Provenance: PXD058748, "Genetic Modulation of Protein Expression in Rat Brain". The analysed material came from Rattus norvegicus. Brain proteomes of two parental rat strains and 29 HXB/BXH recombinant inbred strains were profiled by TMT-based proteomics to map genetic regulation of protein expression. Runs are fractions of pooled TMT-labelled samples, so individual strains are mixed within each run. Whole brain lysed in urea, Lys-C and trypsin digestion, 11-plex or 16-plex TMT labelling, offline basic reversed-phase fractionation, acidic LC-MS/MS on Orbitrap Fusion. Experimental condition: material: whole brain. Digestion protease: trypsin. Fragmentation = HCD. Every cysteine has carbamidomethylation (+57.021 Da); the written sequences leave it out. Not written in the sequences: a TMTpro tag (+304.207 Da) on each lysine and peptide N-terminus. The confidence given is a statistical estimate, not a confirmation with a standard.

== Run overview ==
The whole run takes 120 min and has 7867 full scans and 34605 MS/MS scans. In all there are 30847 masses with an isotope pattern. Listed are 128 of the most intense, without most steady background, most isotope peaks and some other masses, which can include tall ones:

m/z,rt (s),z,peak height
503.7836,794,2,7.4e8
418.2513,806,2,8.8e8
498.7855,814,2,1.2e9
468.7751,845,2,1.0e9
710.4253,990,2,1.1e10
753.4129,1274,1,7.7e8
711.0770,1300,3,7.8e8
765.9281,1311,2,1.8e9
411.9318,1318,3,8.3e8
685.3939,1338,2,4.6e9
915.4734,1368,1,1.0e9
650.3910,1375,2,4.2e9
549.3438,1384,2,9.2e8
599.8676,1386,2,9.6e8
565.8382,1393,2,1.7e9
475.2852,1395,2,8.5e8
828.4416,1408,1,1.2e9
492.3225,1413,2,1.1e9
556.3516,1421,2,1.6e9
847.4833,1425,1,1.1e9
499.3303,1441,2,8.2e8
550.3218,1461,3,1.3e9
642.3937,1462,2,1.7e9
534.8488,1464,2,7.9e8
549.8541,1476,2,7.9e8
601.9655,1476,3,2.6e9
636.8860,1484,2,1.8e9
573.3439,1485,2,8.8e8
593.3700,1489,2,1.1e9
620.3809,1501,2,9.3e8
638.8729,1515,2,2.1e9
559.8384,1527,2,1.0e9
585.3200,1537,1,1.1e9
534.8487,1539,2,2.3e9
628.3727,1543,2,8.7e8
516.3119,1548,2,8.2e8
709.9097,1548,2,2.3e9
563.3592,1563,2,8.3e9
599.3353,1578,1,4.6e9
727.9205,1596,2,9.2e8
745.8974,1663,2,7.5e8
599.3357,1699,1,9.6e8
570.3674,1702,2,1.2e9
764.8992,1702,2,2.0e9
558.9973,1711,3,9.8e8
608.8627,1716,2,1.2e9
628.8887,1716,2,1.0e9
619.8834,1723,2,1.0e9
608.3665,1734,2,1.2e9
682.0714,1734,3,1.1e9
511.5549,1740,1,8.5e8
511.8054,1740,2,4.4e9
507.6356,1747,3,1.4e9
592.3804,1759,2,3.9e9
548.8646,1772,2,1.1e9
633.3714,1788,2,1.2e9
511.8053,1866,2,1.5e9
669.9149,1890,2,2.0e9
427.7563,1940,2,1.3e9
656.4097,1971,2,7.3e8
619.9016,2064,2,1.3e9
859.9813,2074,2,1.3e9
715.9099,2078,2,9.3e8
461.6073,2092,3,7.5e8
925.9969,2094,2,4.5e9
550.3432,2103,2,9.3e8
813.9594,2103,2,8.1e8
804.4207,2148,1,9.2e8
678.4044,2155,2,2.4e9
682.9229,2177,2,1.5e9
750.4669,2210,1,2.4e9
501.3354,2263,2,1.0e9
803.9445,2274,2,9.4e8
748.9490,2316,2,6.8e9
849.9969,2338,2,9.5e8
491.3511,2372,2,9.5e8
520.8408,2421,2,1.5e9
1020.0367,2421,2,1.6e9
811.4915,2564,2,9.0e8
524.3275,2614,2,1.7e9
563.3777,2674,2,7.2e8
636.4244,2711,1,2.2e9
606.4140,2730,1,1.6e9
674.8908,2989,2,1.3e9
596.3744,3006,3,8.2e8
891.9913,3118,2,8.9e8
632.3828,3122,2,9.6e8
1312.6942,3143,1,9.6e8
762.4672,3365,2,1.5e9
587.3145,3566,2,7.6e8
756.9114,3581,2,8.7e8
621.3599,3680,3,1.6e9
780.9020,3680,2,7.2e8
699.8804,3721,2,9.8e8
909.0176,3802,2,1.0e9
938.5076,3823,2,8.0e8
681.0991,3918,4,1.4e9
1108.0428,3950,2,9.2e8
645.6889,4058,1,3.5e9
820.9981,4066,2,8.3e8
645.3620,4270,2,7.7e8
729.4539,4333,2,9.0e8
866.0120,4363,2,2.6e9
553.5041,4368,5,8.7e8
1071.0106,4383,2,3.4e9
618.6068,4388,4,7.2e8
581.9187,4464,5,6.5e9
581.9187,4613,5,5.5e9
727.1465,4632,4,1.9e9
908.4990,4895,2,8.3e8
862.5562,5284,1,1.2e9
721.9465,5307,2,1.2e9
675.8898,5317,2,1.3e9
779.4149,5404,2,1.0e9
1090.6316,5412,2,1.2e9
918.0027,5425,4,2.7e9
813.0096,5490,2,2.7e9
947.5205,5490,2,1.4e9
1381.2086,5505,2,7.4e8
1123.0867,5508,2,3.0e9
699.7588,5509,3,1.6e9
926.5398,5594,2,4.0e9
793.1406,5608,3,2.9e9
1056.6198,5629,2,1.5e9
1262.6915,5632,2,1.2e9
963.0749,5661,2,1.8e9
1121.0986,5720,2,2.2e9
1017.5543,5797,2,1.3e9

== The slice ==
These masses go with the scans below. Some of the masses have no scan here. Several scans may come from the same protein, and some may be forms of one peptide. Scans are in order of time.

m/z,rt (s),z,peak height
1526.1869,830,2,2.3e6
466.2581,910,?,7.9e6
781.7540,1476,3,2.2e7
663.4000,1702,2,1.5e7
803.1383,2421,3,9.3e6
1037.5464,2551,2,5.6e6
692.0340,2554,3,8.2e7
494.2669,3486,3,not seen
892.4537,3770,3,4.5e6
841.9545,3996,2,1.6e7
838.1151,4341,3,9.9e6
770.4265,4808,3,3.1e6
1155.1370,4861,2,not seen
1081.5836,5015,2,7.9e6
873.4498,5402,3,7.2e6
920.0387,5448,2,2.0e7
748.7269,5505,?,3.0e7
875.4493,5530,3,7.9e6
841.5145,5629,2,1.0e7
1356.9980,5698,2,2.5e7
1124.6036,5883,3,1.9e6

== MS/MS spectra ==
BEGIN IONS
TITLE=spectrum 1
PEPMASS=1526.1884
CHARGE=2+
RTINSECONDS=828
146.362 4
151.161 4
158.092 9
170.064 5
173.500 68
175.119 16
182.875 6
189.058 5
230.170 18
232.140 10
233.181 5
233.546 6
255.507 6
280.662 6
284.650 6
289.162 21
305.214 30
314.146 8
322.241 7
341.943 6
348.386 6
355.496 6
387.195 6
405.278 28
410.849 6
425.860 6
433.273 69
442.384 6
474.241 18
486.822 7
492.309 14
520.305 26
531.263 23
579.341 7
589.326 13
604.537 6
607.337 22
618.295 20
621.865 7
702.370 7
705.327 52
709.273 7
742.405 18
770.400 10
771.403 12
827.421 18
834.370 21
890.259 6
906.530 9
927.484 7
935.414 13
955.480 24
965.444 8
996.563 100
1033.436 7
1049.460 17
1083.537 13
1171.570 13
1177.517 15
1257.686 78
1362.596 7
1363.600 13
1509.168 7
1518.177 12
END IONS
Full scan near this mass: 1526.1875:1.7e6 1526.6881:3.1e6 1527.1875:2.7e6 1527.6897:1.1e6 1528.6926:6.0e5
What each peak is: 433.273 = b1, 705.327 = y8, 305.214 = whole tag, 405.278 = a1, 520.305 = b2, 955.480 = b6, 531.263 = y6, 607.337 = b3, 834.370 = y9, 289.162 = y3, 618.295 = y7, 827.421 = b5, 742.405 = a4, 474.241 = y5, 1049.460 = y11, 175.119 = y1, 1177.517 = y12, 492.309 = a2, 935.414 = y10, 589.326 = b3-H2O, 1083.537 = b7, 770.400 = b4, 232.140 = y2, 158.092 = y1-NH3, 314.146 = int(GQQ), 579.341 = a3, 1362.596 = y14, 927.484 = a6
Proposed peptide: QSSYGQQSYNNQGQQNTESSGGQGGR (99%)
Source protein: TATA-box binding protein associated factor 15 (Taf15, B2RYG5)

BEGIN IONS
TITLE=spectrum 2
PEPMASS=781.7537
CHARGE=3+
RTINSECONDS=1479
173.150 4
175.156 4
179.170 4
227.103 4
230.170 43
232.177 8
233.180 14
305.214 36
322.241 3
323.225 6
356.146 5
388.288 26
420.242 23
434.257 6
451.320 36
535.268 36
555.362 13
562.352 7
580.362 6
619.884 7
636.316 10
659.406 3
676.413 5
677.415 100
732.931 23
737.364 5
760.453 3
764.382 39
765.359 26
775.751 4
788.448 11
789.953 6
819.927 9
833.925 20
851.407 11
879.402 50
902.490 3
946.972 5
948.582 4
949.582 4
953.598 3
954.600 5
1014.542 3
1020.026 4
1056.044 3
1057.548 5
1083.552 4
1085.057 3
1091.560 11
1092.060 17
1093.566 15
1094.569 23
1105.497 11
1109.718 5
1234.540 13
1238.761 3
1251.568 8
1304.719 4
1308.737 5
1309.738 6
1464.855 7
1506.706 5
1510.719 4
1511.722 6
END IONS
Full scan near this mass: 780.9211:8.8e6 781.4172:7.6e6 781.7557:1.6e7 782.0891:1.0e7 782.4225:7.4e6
What each peak is: 677.415 = y3, 879.402 = b5, 451.320 = y1, 305.214 = whole tag, 535.268 = b2, 765.359 = b4, 420.242 = b1, 732.931 = y7++, 833.925 = b9++, 1234.540 = b8, 555.362 = y4++, 788.448 = int(PEEK), 1105.497 = b7, 851.407 = a5, 636.316 = b3, 1464.855 = y7, 619.884 = y5++, 562.352 = y2-H2O, 580.362 = y2, 789.953 = y8++, 737.364 = a4, 1109.718 = y4, 946.972 = b11++, 356.146 = int(PEE), 227.103 = int(PE), 775.751 = precursor-H2O+++, 1014.542 = int(PEEKPE), 659.406 = y3-H2O, 1238.761 = y5
Proposed peptide: DDTENPEEKPEK (99%)
Source protein: Chromodomain helicase DNA binding protein 3 (Chd3, A0A8I6GIY0)

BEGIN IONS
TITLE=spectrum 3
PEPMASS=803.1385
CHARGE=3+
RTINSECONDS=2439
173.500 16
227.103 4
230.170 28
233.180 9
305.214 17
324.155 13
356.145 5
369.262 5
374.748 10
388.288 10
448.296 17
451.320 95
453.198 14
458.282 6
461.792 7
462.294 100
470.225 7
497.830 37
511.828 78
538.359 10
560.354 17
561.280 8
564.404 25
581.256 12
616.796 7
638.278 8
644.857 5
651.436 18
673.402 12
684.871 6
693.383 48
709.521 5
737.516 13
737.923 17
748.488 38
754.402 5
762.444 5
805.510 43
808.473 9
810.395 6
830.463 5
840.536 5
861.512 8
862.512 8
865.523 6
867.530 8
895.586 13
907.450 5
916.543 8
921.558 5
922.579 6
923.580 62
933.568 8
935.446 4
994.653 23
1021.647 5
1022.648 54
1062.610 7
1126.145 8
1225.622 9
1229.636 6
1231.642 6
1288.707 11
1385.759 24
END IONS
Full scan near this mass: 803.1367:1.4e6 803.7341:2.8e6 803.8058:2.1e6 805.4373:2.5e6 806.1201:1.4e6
What each peak is: 462.294 = b3++, 451.320 = y1, 511.828 = b4++, 923.580 = b3, 1022.648 = b4, 693.383 = y10++, 805.510 = y5, 748.488 = y4, 564.404 = y2, 1385.759 = y10, 994.653 = a4, 651.436 = y3, 305.214 = whole tag, 737.923 = b8++, 560.354 = b5++, 453.198 = int(PPEE), 324.155 = int(PPE), 737.516 = b1, 895.586 = a3, 673.402 = b7++, 581.256 = int(PPEEQ), 1288.707 = y9, 374.748 = y4++, 916.543 = y6-NH3, 933.568 = y6, 638.278 = int(PPEEQG), 1062.610 = y7, 684.871 = y10-NH3++, 458.282 = y6-H2O++, 830.463 = b10++, 356.145 = int(PEE), 369.262 = b1++, 644.857 = y9++, 709.521 = a1, 227.103 = int(PE)
Proposed peptide: KGEVPPEEQGPSIK (99%)
Source protein: Protein unc-13 homolog A (Unc13a, Q62768)

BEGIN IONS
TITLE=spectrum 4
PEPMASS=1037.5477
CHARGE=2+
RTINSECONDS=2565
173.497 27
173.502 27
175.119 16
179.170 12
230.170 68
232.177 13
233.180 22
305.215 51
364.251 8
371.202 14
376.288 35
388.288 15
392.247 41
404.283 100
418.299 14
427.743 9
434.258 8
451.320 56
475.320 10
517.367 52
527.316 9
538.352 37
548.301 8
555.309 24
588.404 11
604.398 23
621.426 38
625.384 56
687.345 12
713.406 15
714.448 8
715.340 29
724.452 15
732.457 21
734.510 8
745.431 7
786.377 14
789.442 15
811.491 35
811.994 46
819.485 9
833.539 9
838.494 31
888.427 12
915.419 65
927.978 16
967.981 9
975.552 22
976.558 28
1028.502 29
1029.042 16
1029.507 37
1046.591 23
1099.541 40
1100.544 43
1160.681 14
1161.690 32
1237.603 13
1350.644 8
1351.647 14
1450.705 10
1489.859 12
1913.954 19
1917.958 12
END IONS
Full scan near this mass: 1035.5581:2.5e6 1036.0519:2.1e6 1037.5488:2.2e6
What each peak is: 915.419 = b5, 625.384 = y3, 451.320 = y1, 305.215 = whole tag, 1100.544 = b7 isotope, 392.247 = b1, 1099.541 = b7, 538.352 = y2, 1029.507 = b6 isotope, 838.494 = y5, 1028.502 = b6, 715.340 = b3, 555.309 = b2, 1046.591 = y7, 975.552 = y6, 1029.042 = precursor-NH3++, 724.452 = y4, 786.377 = b4, 687.345 = a3, 527.316 = a2, 364.251 = a1, 1350.644 = b9
Proposed peptide: SYCAEIAHNVSSK (99%)
Source protein: Large ribosomal subunit protein eL32 (Rpl32, P62912)

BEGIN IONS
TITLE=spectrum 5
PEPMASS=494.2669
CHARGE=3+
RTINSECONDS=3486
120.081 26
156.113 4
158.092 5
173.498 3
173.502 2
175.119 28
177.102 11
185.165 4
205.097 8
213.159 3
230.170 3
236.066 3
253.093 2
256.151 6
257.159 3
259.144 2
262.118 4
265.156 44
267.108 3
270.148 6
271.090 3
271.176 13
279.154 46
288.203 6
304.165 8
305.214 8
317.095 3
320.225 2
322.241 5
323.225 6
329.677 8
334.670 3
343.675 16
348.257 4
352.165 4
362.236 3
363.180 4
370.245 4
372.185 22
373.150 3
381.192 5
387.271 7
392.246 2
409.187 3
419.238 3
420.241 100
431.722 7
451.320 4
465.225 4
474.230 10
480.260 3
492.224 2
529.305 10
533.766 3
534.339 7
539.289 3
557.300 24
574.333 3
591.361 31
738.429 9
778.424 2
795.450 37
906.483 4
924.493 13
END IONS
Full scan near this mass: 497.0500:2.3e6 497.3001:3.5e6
What each peak is: 420.241 = b1, 279.154 = b2++, 795.450 = y7, 591.361 = y5, 175.119 = y1, 120.081 = Imm-F, 557.300 = b2, 372.185 = b4++, 343.675 = b3++, 924.493 = y8, 271.176 = y2-NH3, 177.102 = int(GF-CO), 529.305 = a2, 474.230 = b6++, 738.429 = y6, 304.165 = int(GFV), 305.214 = whole tag, 205.097 = int(GF), 387.271 = y3, 534.339 = y4, 288.203 = y2, 270.148 = b2-H2O++, 158.092 = y1-NH3, 352.165 = int(FGF), 363.180 = b4-H2O++, 906.483 = y8-H2O, 262.118 = int(GFG), 370.245 = y3-NH3, 185.165 = int(VL-CO), 465.225 = b6-H2O++, 539.289 = b2-H2O, 409.187 = int(GFGF), 334.670 = b3-H2O++, 213.159 = int(VL), 574.333 = y5-NH3, 267.108 = int(HE), 778.424 = y7-NH3, 392.246 = a1
Proposed peptide: DHEGFGFVLR (99%)
Source protein: SH3 and multiple ankyrin repeat domains protein 3 (Shank3, Q9JLU4)

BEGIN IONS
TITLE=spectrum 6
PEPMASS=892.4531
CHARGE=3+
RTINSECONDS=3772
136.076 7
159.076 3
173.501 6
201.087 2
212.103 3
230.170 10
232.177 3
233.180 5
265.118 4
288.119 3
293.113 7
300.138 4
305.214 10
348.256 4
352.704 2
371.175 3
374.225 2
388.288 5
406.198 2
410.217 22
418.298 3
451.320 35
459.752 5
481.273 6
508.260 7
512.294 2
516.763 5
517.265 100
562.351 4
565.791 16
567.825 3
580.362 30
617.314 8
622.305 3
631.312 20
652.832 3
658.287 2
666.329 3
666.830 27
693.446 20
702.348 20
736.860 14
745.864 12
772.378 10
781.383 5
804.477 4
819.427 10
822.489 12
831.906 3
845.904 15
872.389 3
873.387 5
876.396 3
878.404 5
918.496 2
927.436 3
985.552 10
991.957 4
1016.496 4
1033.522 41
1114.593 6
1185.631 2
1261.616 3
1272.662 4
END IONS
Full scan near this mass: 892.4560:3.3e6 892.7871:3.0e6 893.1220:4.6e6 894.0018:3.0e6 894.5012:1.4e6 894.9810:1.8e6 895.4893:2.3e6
What each peak is: 517.265 = b6++, 1033.522 = b6, 451.320 = y1, 580.362 = y2, 666.830 = b9++, 410.217 = b4++, 702.348 = b10++, 631.312 = b8++, 693.446 = y3, 565.791 = b7++, 845.904 = b13++, 736.860 = b11-H2O++, 822.489 = y4, 745.864 = b11++, 819.427 = b4, 305.214 = whole tag, 985.552 = y5, 772.378 = b12-H2O++, 293.113 = int(EY), 136.076 = Imm-Y, 508.260 = b6-H2O++, 1114.593 = y6, 459.752 = b5++, 781.383 = b12++, 300.138 = int(PMA), 804.477 = y4-H2O, 265.118 = int(EY-CO), 1016.496 = b6-NH3, 991.957 = b15++, 562.351 = y2-H2O, 1272.662 = y8, 1261.616 = b8, 927.436 = b14++, 622.305 = b8-H2O++, 288.119 = int(SAE), 371.175 = int(PMAA), 159.076 = int(AS), 201.087 = int(AE), 918.496 = b5, 352.704 = b3++, 406.198 = int(YEL), 1185.631 = y7
Proposed peptide: RNEDVDPMAASAEYELEK (99%)
Source protein: Neurabin-2 (Ppp1r9b, O35274)

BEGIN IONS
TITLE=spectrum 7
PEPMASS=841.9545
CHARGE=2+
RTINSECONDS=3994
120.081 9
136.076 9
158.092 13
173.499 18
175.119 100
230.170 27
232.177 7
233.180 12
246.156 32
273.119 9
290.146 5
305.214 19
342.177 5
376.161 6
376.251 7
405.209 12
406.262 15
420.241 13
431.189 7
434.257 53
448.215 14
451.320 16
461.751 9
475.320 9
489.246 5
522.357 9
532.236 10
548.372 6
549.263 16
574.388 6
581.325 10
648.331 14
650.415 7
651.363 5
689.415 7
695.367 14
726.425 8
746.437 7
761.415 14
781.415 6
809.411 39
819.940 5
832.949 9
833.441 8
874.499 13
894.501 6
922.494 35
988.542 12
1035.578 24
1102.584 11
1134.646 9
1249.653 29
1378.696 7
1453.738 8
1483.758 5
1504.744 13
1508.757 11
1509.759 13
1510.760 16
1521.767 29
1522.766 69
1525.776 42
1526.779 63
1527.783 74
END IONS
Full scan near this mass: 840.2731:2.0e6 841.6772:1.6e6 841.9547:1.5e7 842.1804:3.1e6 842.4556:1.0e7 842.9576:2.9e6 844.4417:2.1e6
What each peak is: 175.119 = y1, 434.257 = b1, 809.411 = b4, 922.494 = b5, 1249.653 = y11, 1035.578 = b6, 305.214 = whole tag, 549.263 = y5, 406.262 = a1, 695.367 = b3, 761.415 = y7, 648.331 = y6, 448.215 = y4, 158.092 = y1-NH3, 874.499 = y8, 988.542 = y9, 1102.584 = y10, 532.236 = y5-NH3, 581.325 = b2, 273.119 = y2-NH3, 1134.646 = b7, 832.949 = precursor-H2O++, 120.081 = Imm-F, 833.441 = precursor-NH3++, 431.189 = y4-NH3, 894.501 = a5, 781.415 = a4, 376.161 = int(FNN), 290.146 = y2, 342.177 = int(NNL), 489.246 = int(FNNL)
Proposed peptide: EFNNLLVTGTDR (99%)
Source protein: a variant or close relative of Liprin-alpha-3 (Ppfia3, Q91Z79)

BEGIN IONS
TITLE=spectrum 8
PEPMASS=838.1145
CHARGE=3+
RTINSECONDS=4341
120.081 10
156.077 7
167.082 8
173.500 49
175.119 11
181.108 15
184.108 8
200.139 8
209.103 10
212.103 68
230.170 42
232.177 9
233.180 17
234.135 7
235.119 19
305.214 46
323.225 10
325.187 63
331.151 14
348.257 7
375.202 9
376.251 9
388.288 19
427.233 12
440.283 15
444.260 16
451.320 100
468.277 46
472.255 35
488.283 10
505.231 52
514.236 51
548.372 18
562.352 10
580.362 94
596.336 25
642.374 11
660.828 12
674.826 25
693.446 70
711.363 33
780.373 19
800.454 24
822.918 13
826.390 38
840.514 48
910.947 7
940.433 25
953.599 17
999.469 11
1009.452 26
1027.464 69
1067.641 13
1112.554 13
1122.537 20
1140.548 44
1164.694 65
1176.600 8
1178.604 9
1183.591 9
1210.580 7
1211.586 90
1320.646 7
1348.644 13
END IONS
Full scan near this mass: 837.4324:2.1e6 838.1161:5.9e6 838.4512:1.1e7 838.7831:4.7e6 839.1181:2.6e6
What each peak is: 451.320 = y1, 580.362 = y2, 1211.586 = b8, 693.446 = y3, 1027.464 = b6, 212.103 = int(PN), 1164.694 = y7, 325.187 = int(PNL), 840.514 = y4, 468.277 = b1, 305.214 = whole tag, 1140.548 = b7, 826.390 = b4, 472.255 = int(PNLF), 711.363 = b3, 1009.452 = b6-H2O, 940.433 = b5, 596.336 = b2, 674.826 = b9++, 1122.537 = b7-H2O, 780.373 = b11++, 235.119 = int(HP), 953.599 = y5, 440.283 = a1, 181.108 = int(AH-CO), 1112.554 = a7, 1348.644 = b9, 1067.641 = y6, 999.469 = a6, 642.374 = y8-H2O++, 488.283 = int(NLFI), 120.081 = Imm-F, 562.352 = y2-H2O, 209.103 = int(AH), 1183.591 = a8, 375.202 = int(NLF), 184.108 = int(PN-CO), 1320.646 = a9
Proposed peptide: YQDDNSLAHPNLFIEK (99%)
Source protein: Serine/Arginine-related protein 53 (Rsrc1, Q5PPJ2)

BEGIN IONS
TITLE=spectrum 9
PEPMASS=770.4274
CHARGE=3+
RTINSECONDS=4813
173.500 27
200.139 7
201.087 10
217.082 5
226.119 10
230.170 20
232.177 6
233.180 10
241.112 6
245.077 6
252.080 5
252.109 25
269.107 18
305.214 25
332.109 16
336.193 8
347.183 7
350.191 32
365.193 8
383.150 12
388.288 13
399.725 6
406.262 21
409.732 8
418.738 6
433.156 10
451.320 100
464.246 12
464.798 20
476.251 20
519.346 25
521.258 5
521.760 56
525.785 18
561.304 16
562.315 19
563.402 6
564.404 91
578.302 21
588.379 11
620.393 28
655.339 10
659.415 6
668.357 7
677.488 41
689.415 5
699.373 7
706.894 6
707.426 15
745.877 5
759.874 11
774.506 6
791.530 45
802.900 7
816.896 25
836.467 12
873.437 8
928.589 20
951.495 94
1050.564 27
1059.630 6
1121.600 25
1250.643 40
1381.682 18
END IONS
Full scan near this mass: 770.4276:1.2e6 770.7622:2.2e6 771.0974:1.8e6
What each peak is: 451.320 = y1, 951.495 = b6, 564.404 = y2, 791.530 = y4, 677.488 = y3, 1250.643 = b9, 620.393 = b3, 1050.564 = b7, 252.109 = int(HN), 305.214 = whole tag, 519.346 = b2, 1121.600 = b8, 816.896 = b12++, 406.262 = b1, 928.589 = y5, 464.798 = y5++, 269.107 = int(MH), 1381.682 = b10, 332.109 = int(SED), 707.426 = b4, 383.150 = int(MHN), 836.467 = b5, 759.874 = b11++, 201.087 = int(AE), 433.156 = int(TSED), 365.193 = int(HNI), 873.437 = b13++, 241.112 = int(MH-CO), 245.077 = int(ED), 774.506 = y4-NH3, 1059.630 = y6, 689.415 = b4-H2O, 217.082 = int(SE)
Proposed peptide: TITSEDVAEMHNILK (99%)
Source protein: Phosphatidylinositol 5-phosphate 4-kinase type-2 alpha (Pip4k2a, Q9R0I8)

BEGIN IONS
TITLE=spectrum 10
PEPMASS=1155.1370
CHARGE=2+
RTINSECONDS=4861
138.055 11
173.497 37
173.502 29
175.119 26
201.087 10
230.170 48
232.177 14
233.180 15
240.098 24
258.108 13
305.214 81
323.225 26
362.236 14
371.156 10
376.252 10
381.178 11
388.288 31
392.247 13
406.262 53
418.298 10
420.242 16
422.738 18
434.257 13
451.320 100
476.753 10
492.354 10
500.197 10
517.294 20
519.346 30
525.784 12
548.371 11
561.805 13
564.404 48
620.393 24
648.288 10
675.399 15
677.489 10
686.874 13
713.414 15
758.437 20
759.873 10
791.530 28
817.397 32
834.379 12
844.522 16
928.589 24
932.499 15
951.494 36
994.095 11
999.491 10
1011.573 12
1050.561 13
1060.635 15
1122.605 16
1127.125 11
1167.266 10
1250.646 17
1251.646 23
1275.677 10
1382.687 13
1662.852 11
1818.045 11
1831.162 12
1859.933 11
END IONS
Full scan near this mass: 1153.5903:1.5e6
The same neutral mass as scan 9, at another charge. The peaks in common include scan 9's b7, b9, b11++, y1, y2, y3, y4 and y5.
What each peak is: 451.320 = y1, 305.214 = whole tag, 406.262 = b1, 564.404 = y2, 951.494 = b6, 519.346 = b2, 791.530 = y4, 620.393 = b3, 928.589 = y5, 1251.646 = b9 isotope, 1250.646 = b9, 1050.561 = b7, 677.489 = y3, 759.873 = b11++
Proposed peptide: TITSEDVAEMHNILK (99%)
Source protein: Phosphatidylinositol 5-phosphate 4-kinase type-2 alpha (Pip4k2a, Q9R0I8)

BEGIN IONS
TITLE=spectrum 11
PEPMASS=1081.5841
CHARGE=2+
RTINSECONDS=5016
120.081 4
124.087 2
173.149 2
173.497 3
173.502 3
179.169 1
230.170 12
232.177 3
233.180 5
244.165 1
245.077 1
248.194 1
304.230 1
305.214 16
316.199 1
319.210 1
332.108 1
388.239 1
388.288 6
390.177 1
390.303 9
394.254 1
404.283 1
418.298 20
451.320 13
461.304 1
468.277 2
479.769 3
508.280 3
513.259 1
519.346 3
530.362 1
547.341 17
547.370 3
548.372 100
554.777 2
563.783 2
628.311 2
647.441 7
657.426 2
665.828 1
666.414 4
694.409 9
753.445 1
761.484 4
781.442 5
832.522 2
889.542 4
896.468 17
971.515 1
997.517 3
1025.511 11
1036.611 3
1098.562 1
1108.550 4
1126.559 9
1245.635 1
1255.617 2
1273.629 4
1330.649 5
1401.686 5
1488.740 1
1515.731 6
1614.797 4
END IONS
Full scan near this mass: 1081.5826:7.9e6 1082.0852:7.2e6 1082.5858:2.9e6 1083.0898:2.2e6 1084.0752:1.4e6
What each peak is: 548.372 = y2, 418.298 = b1, 547.341 = b2, 896.468 = b5, 305.214 = whole tag, 451.320 = y1, 1025.511 = b6, 694.409 = b3, 1126.559 = b7, 390.303 = a1, 647.441 = y3, 1515.731 = b11, 781.442 = b4, 1401.686 = b10, 1330.649 = b9, 761.484 = y4, 889.542 = y6, 1108.550 = b7-H2O, 1614.797 = b12, 120.081 = Imm-F, 1273.629 = b8, 666.414 = a3, 519.346 = a2, 1036.611 = y7, 997.517 = a6, 1255.617 = b8-H2O, 832.522 = y5, 1245.635 = a8, 1098.562 = a7, 530.362 = y2-H2O, 390.177 = int(FGAN), 245.077 = int(DE), 332.108 = int(SDE), 753.445 = a4
Proposed peptide: LEFSDETFGANVPK (99%)
Source protein: Elongation factor G, mitochondrial (Gfm1, Q07803)

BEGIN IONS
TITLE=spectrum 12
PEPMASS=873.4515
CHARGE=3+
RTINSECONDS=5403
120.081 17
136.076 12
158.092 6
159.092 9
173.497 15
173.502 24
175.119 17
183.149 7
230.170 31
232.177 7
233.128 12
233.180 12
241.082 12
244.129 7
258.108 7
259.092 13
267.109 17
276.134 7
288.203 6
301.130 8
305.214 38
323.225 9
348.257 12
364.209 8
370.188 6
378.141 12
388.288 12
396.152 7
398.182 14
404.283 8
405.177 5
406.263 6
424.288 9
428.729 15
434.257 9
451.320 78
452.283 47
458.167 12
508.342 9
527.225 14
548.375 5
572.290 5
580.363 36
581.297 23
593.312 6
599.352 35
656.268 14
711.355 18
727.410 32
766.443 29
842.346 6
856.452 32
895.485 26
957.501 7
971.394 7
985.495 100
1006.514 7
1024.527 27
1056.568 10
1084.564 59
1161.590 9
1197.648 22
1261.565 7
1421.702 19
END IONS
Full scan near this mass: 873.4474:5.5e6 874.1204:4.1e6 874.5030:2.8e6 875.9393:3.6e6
What each peak is: 985.495 = b5, 451.320 = y1, 1084.564 = b6, 452.283 = b1, 305.214 = whole tag, 580.363 = y2, 599.352 = b2, 727.410 = b3, 856.452 = b4, 766.443 = y3, 1024.527 = y5, 895.485 = y4, 581.297 = y6++, 1197.648 = b7, 1421.702 = y8, 711.355 = y8++, 267.109 = int(HE), 120.081 = Imm-F, 656.268 = int(PYHEE), 398.182 = int(PYH), 527.225 = int(PYHE), 259.092 = int(EE), 241.082 = int(EE-H2O), 136.076 = Imm-Y, 378.141 = int(HEE-H2O), 1056.568 = a6, 159.092 = Imm-W, 1161.590 = y6, 424.288 = a1, 301.130 = int(YH), 258.108 = int(QE), 396.152 = int(HEE), 276.134 = int(FQ), 957.501 = a5, 1006.514 = y5-H2O, 842.346 = int(PYHEEW), 405.177 = int(FQE), 572.290 = y6-H2O++
Proposed peptide: FFQEEVIPYHEEWEK (99%)
Source protein: Long-chain specific acyl-CoA dehydrogenase, mitochondrial (Acadl, P15650)

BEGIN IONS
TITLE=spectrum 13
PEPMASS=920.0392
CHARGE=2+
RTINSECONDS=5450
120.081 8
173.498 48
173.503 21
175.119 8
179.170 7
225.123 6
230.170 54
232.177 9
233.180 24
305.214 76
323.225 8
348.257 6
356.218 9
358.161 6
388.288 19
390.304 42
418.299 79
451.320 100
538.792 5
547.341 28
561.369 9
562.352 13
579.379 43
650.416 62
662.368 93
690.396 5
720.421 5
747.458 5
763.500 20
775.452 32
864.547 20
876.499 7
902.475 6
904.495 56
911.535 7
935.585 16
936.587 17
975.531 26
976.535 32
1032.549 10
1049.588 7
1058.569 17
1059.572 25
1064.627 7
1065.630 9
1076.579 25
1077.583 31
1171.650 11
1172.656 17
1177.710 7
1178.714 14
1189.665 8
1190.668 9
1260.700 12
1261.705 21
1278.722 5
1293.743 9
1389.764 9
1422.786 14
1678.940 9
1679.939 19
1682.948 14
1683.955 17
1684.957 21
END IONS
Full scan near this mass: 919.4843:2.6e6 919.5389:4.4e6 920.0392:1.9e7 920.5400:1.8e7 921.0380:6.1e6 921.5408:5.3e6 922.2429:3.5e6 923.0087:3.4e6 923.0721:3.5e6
What each peak is: 451.320 = y1, 662.368 = b3, 418.299 = b1, 305.214 = whole tag, 650.416 = y3, 904.495 = b5, 579.379 = y2, 390.304 = a1, 775.452 = b4, 976.535 = b6 isotope, 1077.583 = b7 isotope, 547.341 = b2, 975.531 = b6, 1076.579 = b7, 864.547 = y5, 763.500 = y4, 936.587 = y6 isotope, 1058.569 = b7-H2O, 935.585 = y6, 562.352 = y2-NH3, 1260.700 = b9, 1171.650 = b8-H2O, 1065.630 = y7 isotope, 1190.668 = b8 isotope, 561.369 = y2-H2O, 1189.665 = b8, 876.499 = a5, 911.535 = precursor-NH3++, 1177.710 = y8, 1064.627 = y7, 358.161 = int(EDL), 747.458 = a4
Proposed peptide: IEDLEATLAQK (99%)
Source protein: Janus kinase and microtubule interacting protein 2 (Jakmip2, A0A0G2JT21)

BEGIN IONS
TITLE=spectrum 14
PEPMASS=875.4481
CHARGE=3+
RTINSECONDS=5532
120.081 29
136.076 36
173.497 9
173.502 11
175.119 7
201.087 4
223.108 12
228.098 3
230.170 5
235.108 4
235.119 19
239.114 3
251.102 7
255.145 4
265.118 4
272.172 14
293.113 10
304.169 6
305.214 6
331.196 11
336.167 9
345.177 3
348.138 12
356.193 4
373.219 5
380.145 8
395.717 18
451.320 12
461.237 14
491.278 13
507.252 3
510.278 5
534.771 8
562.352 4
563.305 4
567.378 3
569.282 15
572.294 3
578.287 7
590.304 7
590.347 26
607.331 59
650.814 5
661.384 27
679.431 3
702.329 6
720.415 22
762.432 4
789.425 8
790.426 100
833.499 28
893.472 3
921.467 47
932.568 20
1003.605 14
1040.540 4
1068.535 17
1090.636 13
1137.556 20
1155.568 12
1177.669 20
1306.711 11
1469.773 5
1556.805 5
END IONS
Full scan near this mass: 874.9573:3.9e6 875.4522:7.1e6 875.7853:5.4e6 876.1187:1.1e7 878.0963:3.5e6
What each peak is: 790.426 = b5, 607.331 = y5, 921.467 = b6, 136.076 = Imm-Y, 120.081 = Imm-F, 833.499 = y7, 661.384 = b4, 590.347 = b3, 720.415 = y6, 1177.669 = y11, 932.568 = y8, 1137.556 = b8-H2O, 235.119 = int(PH), 1068.535 = b7, 272.172 = y2, 1003.605 = y9, 491.278 = b2, 1090.636 = y10, 223.108 = int(SY-CO), 1155.568 = b8, 1306.711 = y12, 293.113 = int(YE), 336.167 = int(PHT), 380.145 = int(SYE), 590.304 = y5-NH3, 175.119 = y1, 251.102 = int(SY), 305.214 = whole tag, 304.169 = y5++, 1556.805 = y14, 510.278 = y4, 373.219 = y3, 1469.773 = y13, 762.432 = a5, 255.145 = y2-NH3, 235.108 = int(FS), 265.118 = int(YE-CO), 1040.540 = a7, 562.352 = a3, 201.087 = int(AE), 356.193 = y3-NH3, 893.472 = a6, 345.177 = int(SSAV), 239.114 = int(HT)
Proposed peptide: GEVAEMFSYESSAVILPHTPR (99%)
Source protein: MCTS family member 2 (Hm13, A0A8I6A6G8)

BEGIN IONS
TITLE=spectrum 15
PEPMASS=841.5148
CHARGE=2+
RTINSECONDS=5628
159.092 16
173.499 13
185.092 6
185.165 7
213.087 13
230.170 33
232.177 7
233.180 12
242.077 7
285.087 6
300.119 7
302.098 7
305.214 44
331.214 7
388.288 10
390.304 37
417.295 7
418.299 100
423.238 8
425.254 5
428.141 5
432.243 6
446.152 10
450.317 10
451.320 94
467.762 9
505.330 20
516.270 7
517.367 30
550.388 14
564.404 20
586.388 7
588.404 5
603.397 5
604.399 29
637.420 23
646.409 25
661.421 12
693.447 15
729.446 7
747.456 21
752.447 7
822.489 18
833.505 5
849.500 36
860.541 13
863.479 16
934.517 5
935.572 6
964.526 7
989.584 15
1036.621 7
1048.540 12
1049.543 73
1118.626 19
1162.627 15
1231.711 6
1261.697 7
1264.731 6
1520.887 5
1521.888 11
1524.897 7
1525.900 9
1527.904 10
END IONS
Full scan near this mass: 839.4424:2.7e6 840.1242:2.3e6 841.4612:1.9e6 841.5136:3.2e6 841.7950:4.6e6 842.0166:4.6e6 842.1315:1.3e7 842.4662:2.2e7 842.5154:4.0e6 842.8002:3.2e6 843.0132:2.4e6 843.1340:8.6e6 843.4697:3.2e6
What each peak is: 418.299 = b1, 451.320 = y1, 305.214 = whole tag, 390.304 = a1, 517.367 = b2, 646.409 = b3, 747.456 = b4, 564.404 = y2, 1118.626 = b7, 822.489 = y4, 989.584 = b6, 693.447 = y3, 860.541 = b5, 1036.621 = y6, 729.446 = b4-H2O, 1231.711 = b8, 935.572 = y5, 1264.731 = y8
Proposed peptide: IVETIEELK (99%)
Source protein: Zinc finger MYM-type containing 3 (Zmym3, A0A8I6A895)
Probable second peptide in the scan: ISVGSDADLVIWDPDSVK/3 at m/z 842.13, with 505.330 = b2, 550.388 = y2, 604.399 = b3, 637.420 = y3, 661.421 = b4, 752.447 = y4, 849.500 = y5, 863.479 = b6, 934.517 = b7, 964.526 = y6, 1049.543 = b8, 1162.627 = b9, 1261.697 = b10

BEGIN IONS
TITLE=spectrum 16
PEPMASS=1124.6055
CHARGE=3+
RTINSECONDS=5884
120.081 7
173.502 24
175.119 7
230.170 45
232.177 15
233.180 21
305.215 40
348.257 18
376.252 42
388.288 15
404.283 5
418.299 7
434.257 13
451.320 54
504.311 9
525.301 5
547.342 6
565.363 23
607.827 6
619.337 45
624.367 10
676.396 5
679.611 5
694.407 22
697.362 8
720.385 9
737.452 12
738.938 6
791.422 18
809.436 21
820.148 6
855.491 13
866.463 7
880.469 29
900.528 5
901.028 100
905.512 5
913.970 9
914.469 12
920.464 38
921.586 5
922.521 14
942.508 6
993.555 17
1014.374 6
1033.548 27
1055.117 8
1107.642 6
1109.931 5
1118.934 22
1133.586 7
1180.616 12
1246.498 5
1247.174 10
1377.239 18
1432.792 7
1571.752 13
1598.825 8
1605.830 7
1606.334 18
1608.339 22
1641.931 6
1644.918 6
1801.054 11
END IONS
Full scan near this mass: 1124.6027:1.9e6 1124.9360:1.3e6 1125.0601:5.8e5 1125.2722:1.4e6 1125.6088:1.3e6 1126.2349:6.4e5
What each peak is: 901.028 = y14++, 451.320 = y1, 619.337 = b3, 376.252 = b1, 305.215 = whole tag, 920.464 = b6, 880.469 = y5, 1033.548 = b7, 565.363 = y2, 694.407 = y3, 1118.934 = precursor-NH3+++, 1377.239 = y22++, 348.257 = a1, 791.422 = b5, 993.555 = y6, 1571.752 = b11, 914.469 = b13++ isotope, 1180.616 = b8, 1801.054 = y14, 504.311 = b2, 913.970 = b13++, 720.385 = b4, 1133.586 = b18++, 1432.792 = y11, 120.081 = Imm-F, 676.396 = y3-H2O
Proposed peptide: AQDTAELFFEDVRLPASALLGEENK (99%)
Source protein: Long-chain specific acyl-CoA dehydrogenase, mitochondrial (Acadl, P15650)

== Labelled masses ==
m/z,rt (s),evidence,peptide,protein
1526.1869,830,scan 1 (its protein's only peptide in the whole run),QSSYGQQSYNNQGQQNTESSGGQGGR,Taf15 (rests on one peptide)
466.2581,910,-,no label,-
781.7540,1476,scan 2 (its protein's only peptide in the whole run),DDTENPEEKPEK,Chd3 (rests on one peptide)
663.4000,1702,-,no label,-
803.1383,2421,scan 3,KGEVPPEEQGPSIK,Unc13a
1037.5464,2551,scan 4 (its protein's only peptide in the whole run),SYCAEIAHNVSSK,Rpl32 (rests on one peptide)
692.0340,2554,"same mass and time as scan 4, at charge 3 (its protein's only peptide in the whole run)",SYCAEIAHNVSSK,Rpl32 (rests on one peptide)
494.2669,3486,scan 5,DHEGFGFVLR,Shank3
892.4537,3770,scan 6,RNEDVDPMAASAEYELEK,Ppp1r9b
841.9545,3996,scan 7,EFNNLLVTGTDR,a variant or close relative of Ppfia3
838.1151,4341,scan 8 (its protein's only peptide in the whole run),YQDDNSLAHPNLFIEK,Rsrc1 (rests on one peptide)
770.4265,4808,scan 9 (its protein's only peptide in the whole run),TITSEDVAEMHNILK,Pip4k2a (rests on one peptide)
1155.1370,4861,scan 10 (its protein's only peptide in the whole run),TITSEDVAEMHNILK,Pip4k2a (rests on one peptide)
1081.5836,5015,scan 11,LEFSDETFGANVPK,Gfm1
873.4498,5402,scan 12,FFQEEVIPYHEEWEK,Acadl
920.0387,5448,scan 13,IEDLEATLAQK,Jakmip2
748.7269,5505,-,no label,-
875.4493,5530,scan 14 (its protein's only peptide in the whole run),GEVAEMFSYESSAVILPHTPR,Hm13 (rests on one peptide)
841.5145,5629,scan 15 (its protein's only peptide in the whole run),IVETIEELK,Zmym3 (rests on one peptide)
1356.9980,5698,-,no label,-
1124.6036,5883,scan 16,AQDTAELFFEDVRLPASALLGEENK,Acadl

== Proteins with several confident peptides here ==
- Scans 12 and 16: 2 peptides of Long-chain specific acyl-CoA dehydrogenase, mitochondrial (Acadl, P15650). These scans cover residues 67-81 and 255-279 of its 430 residues.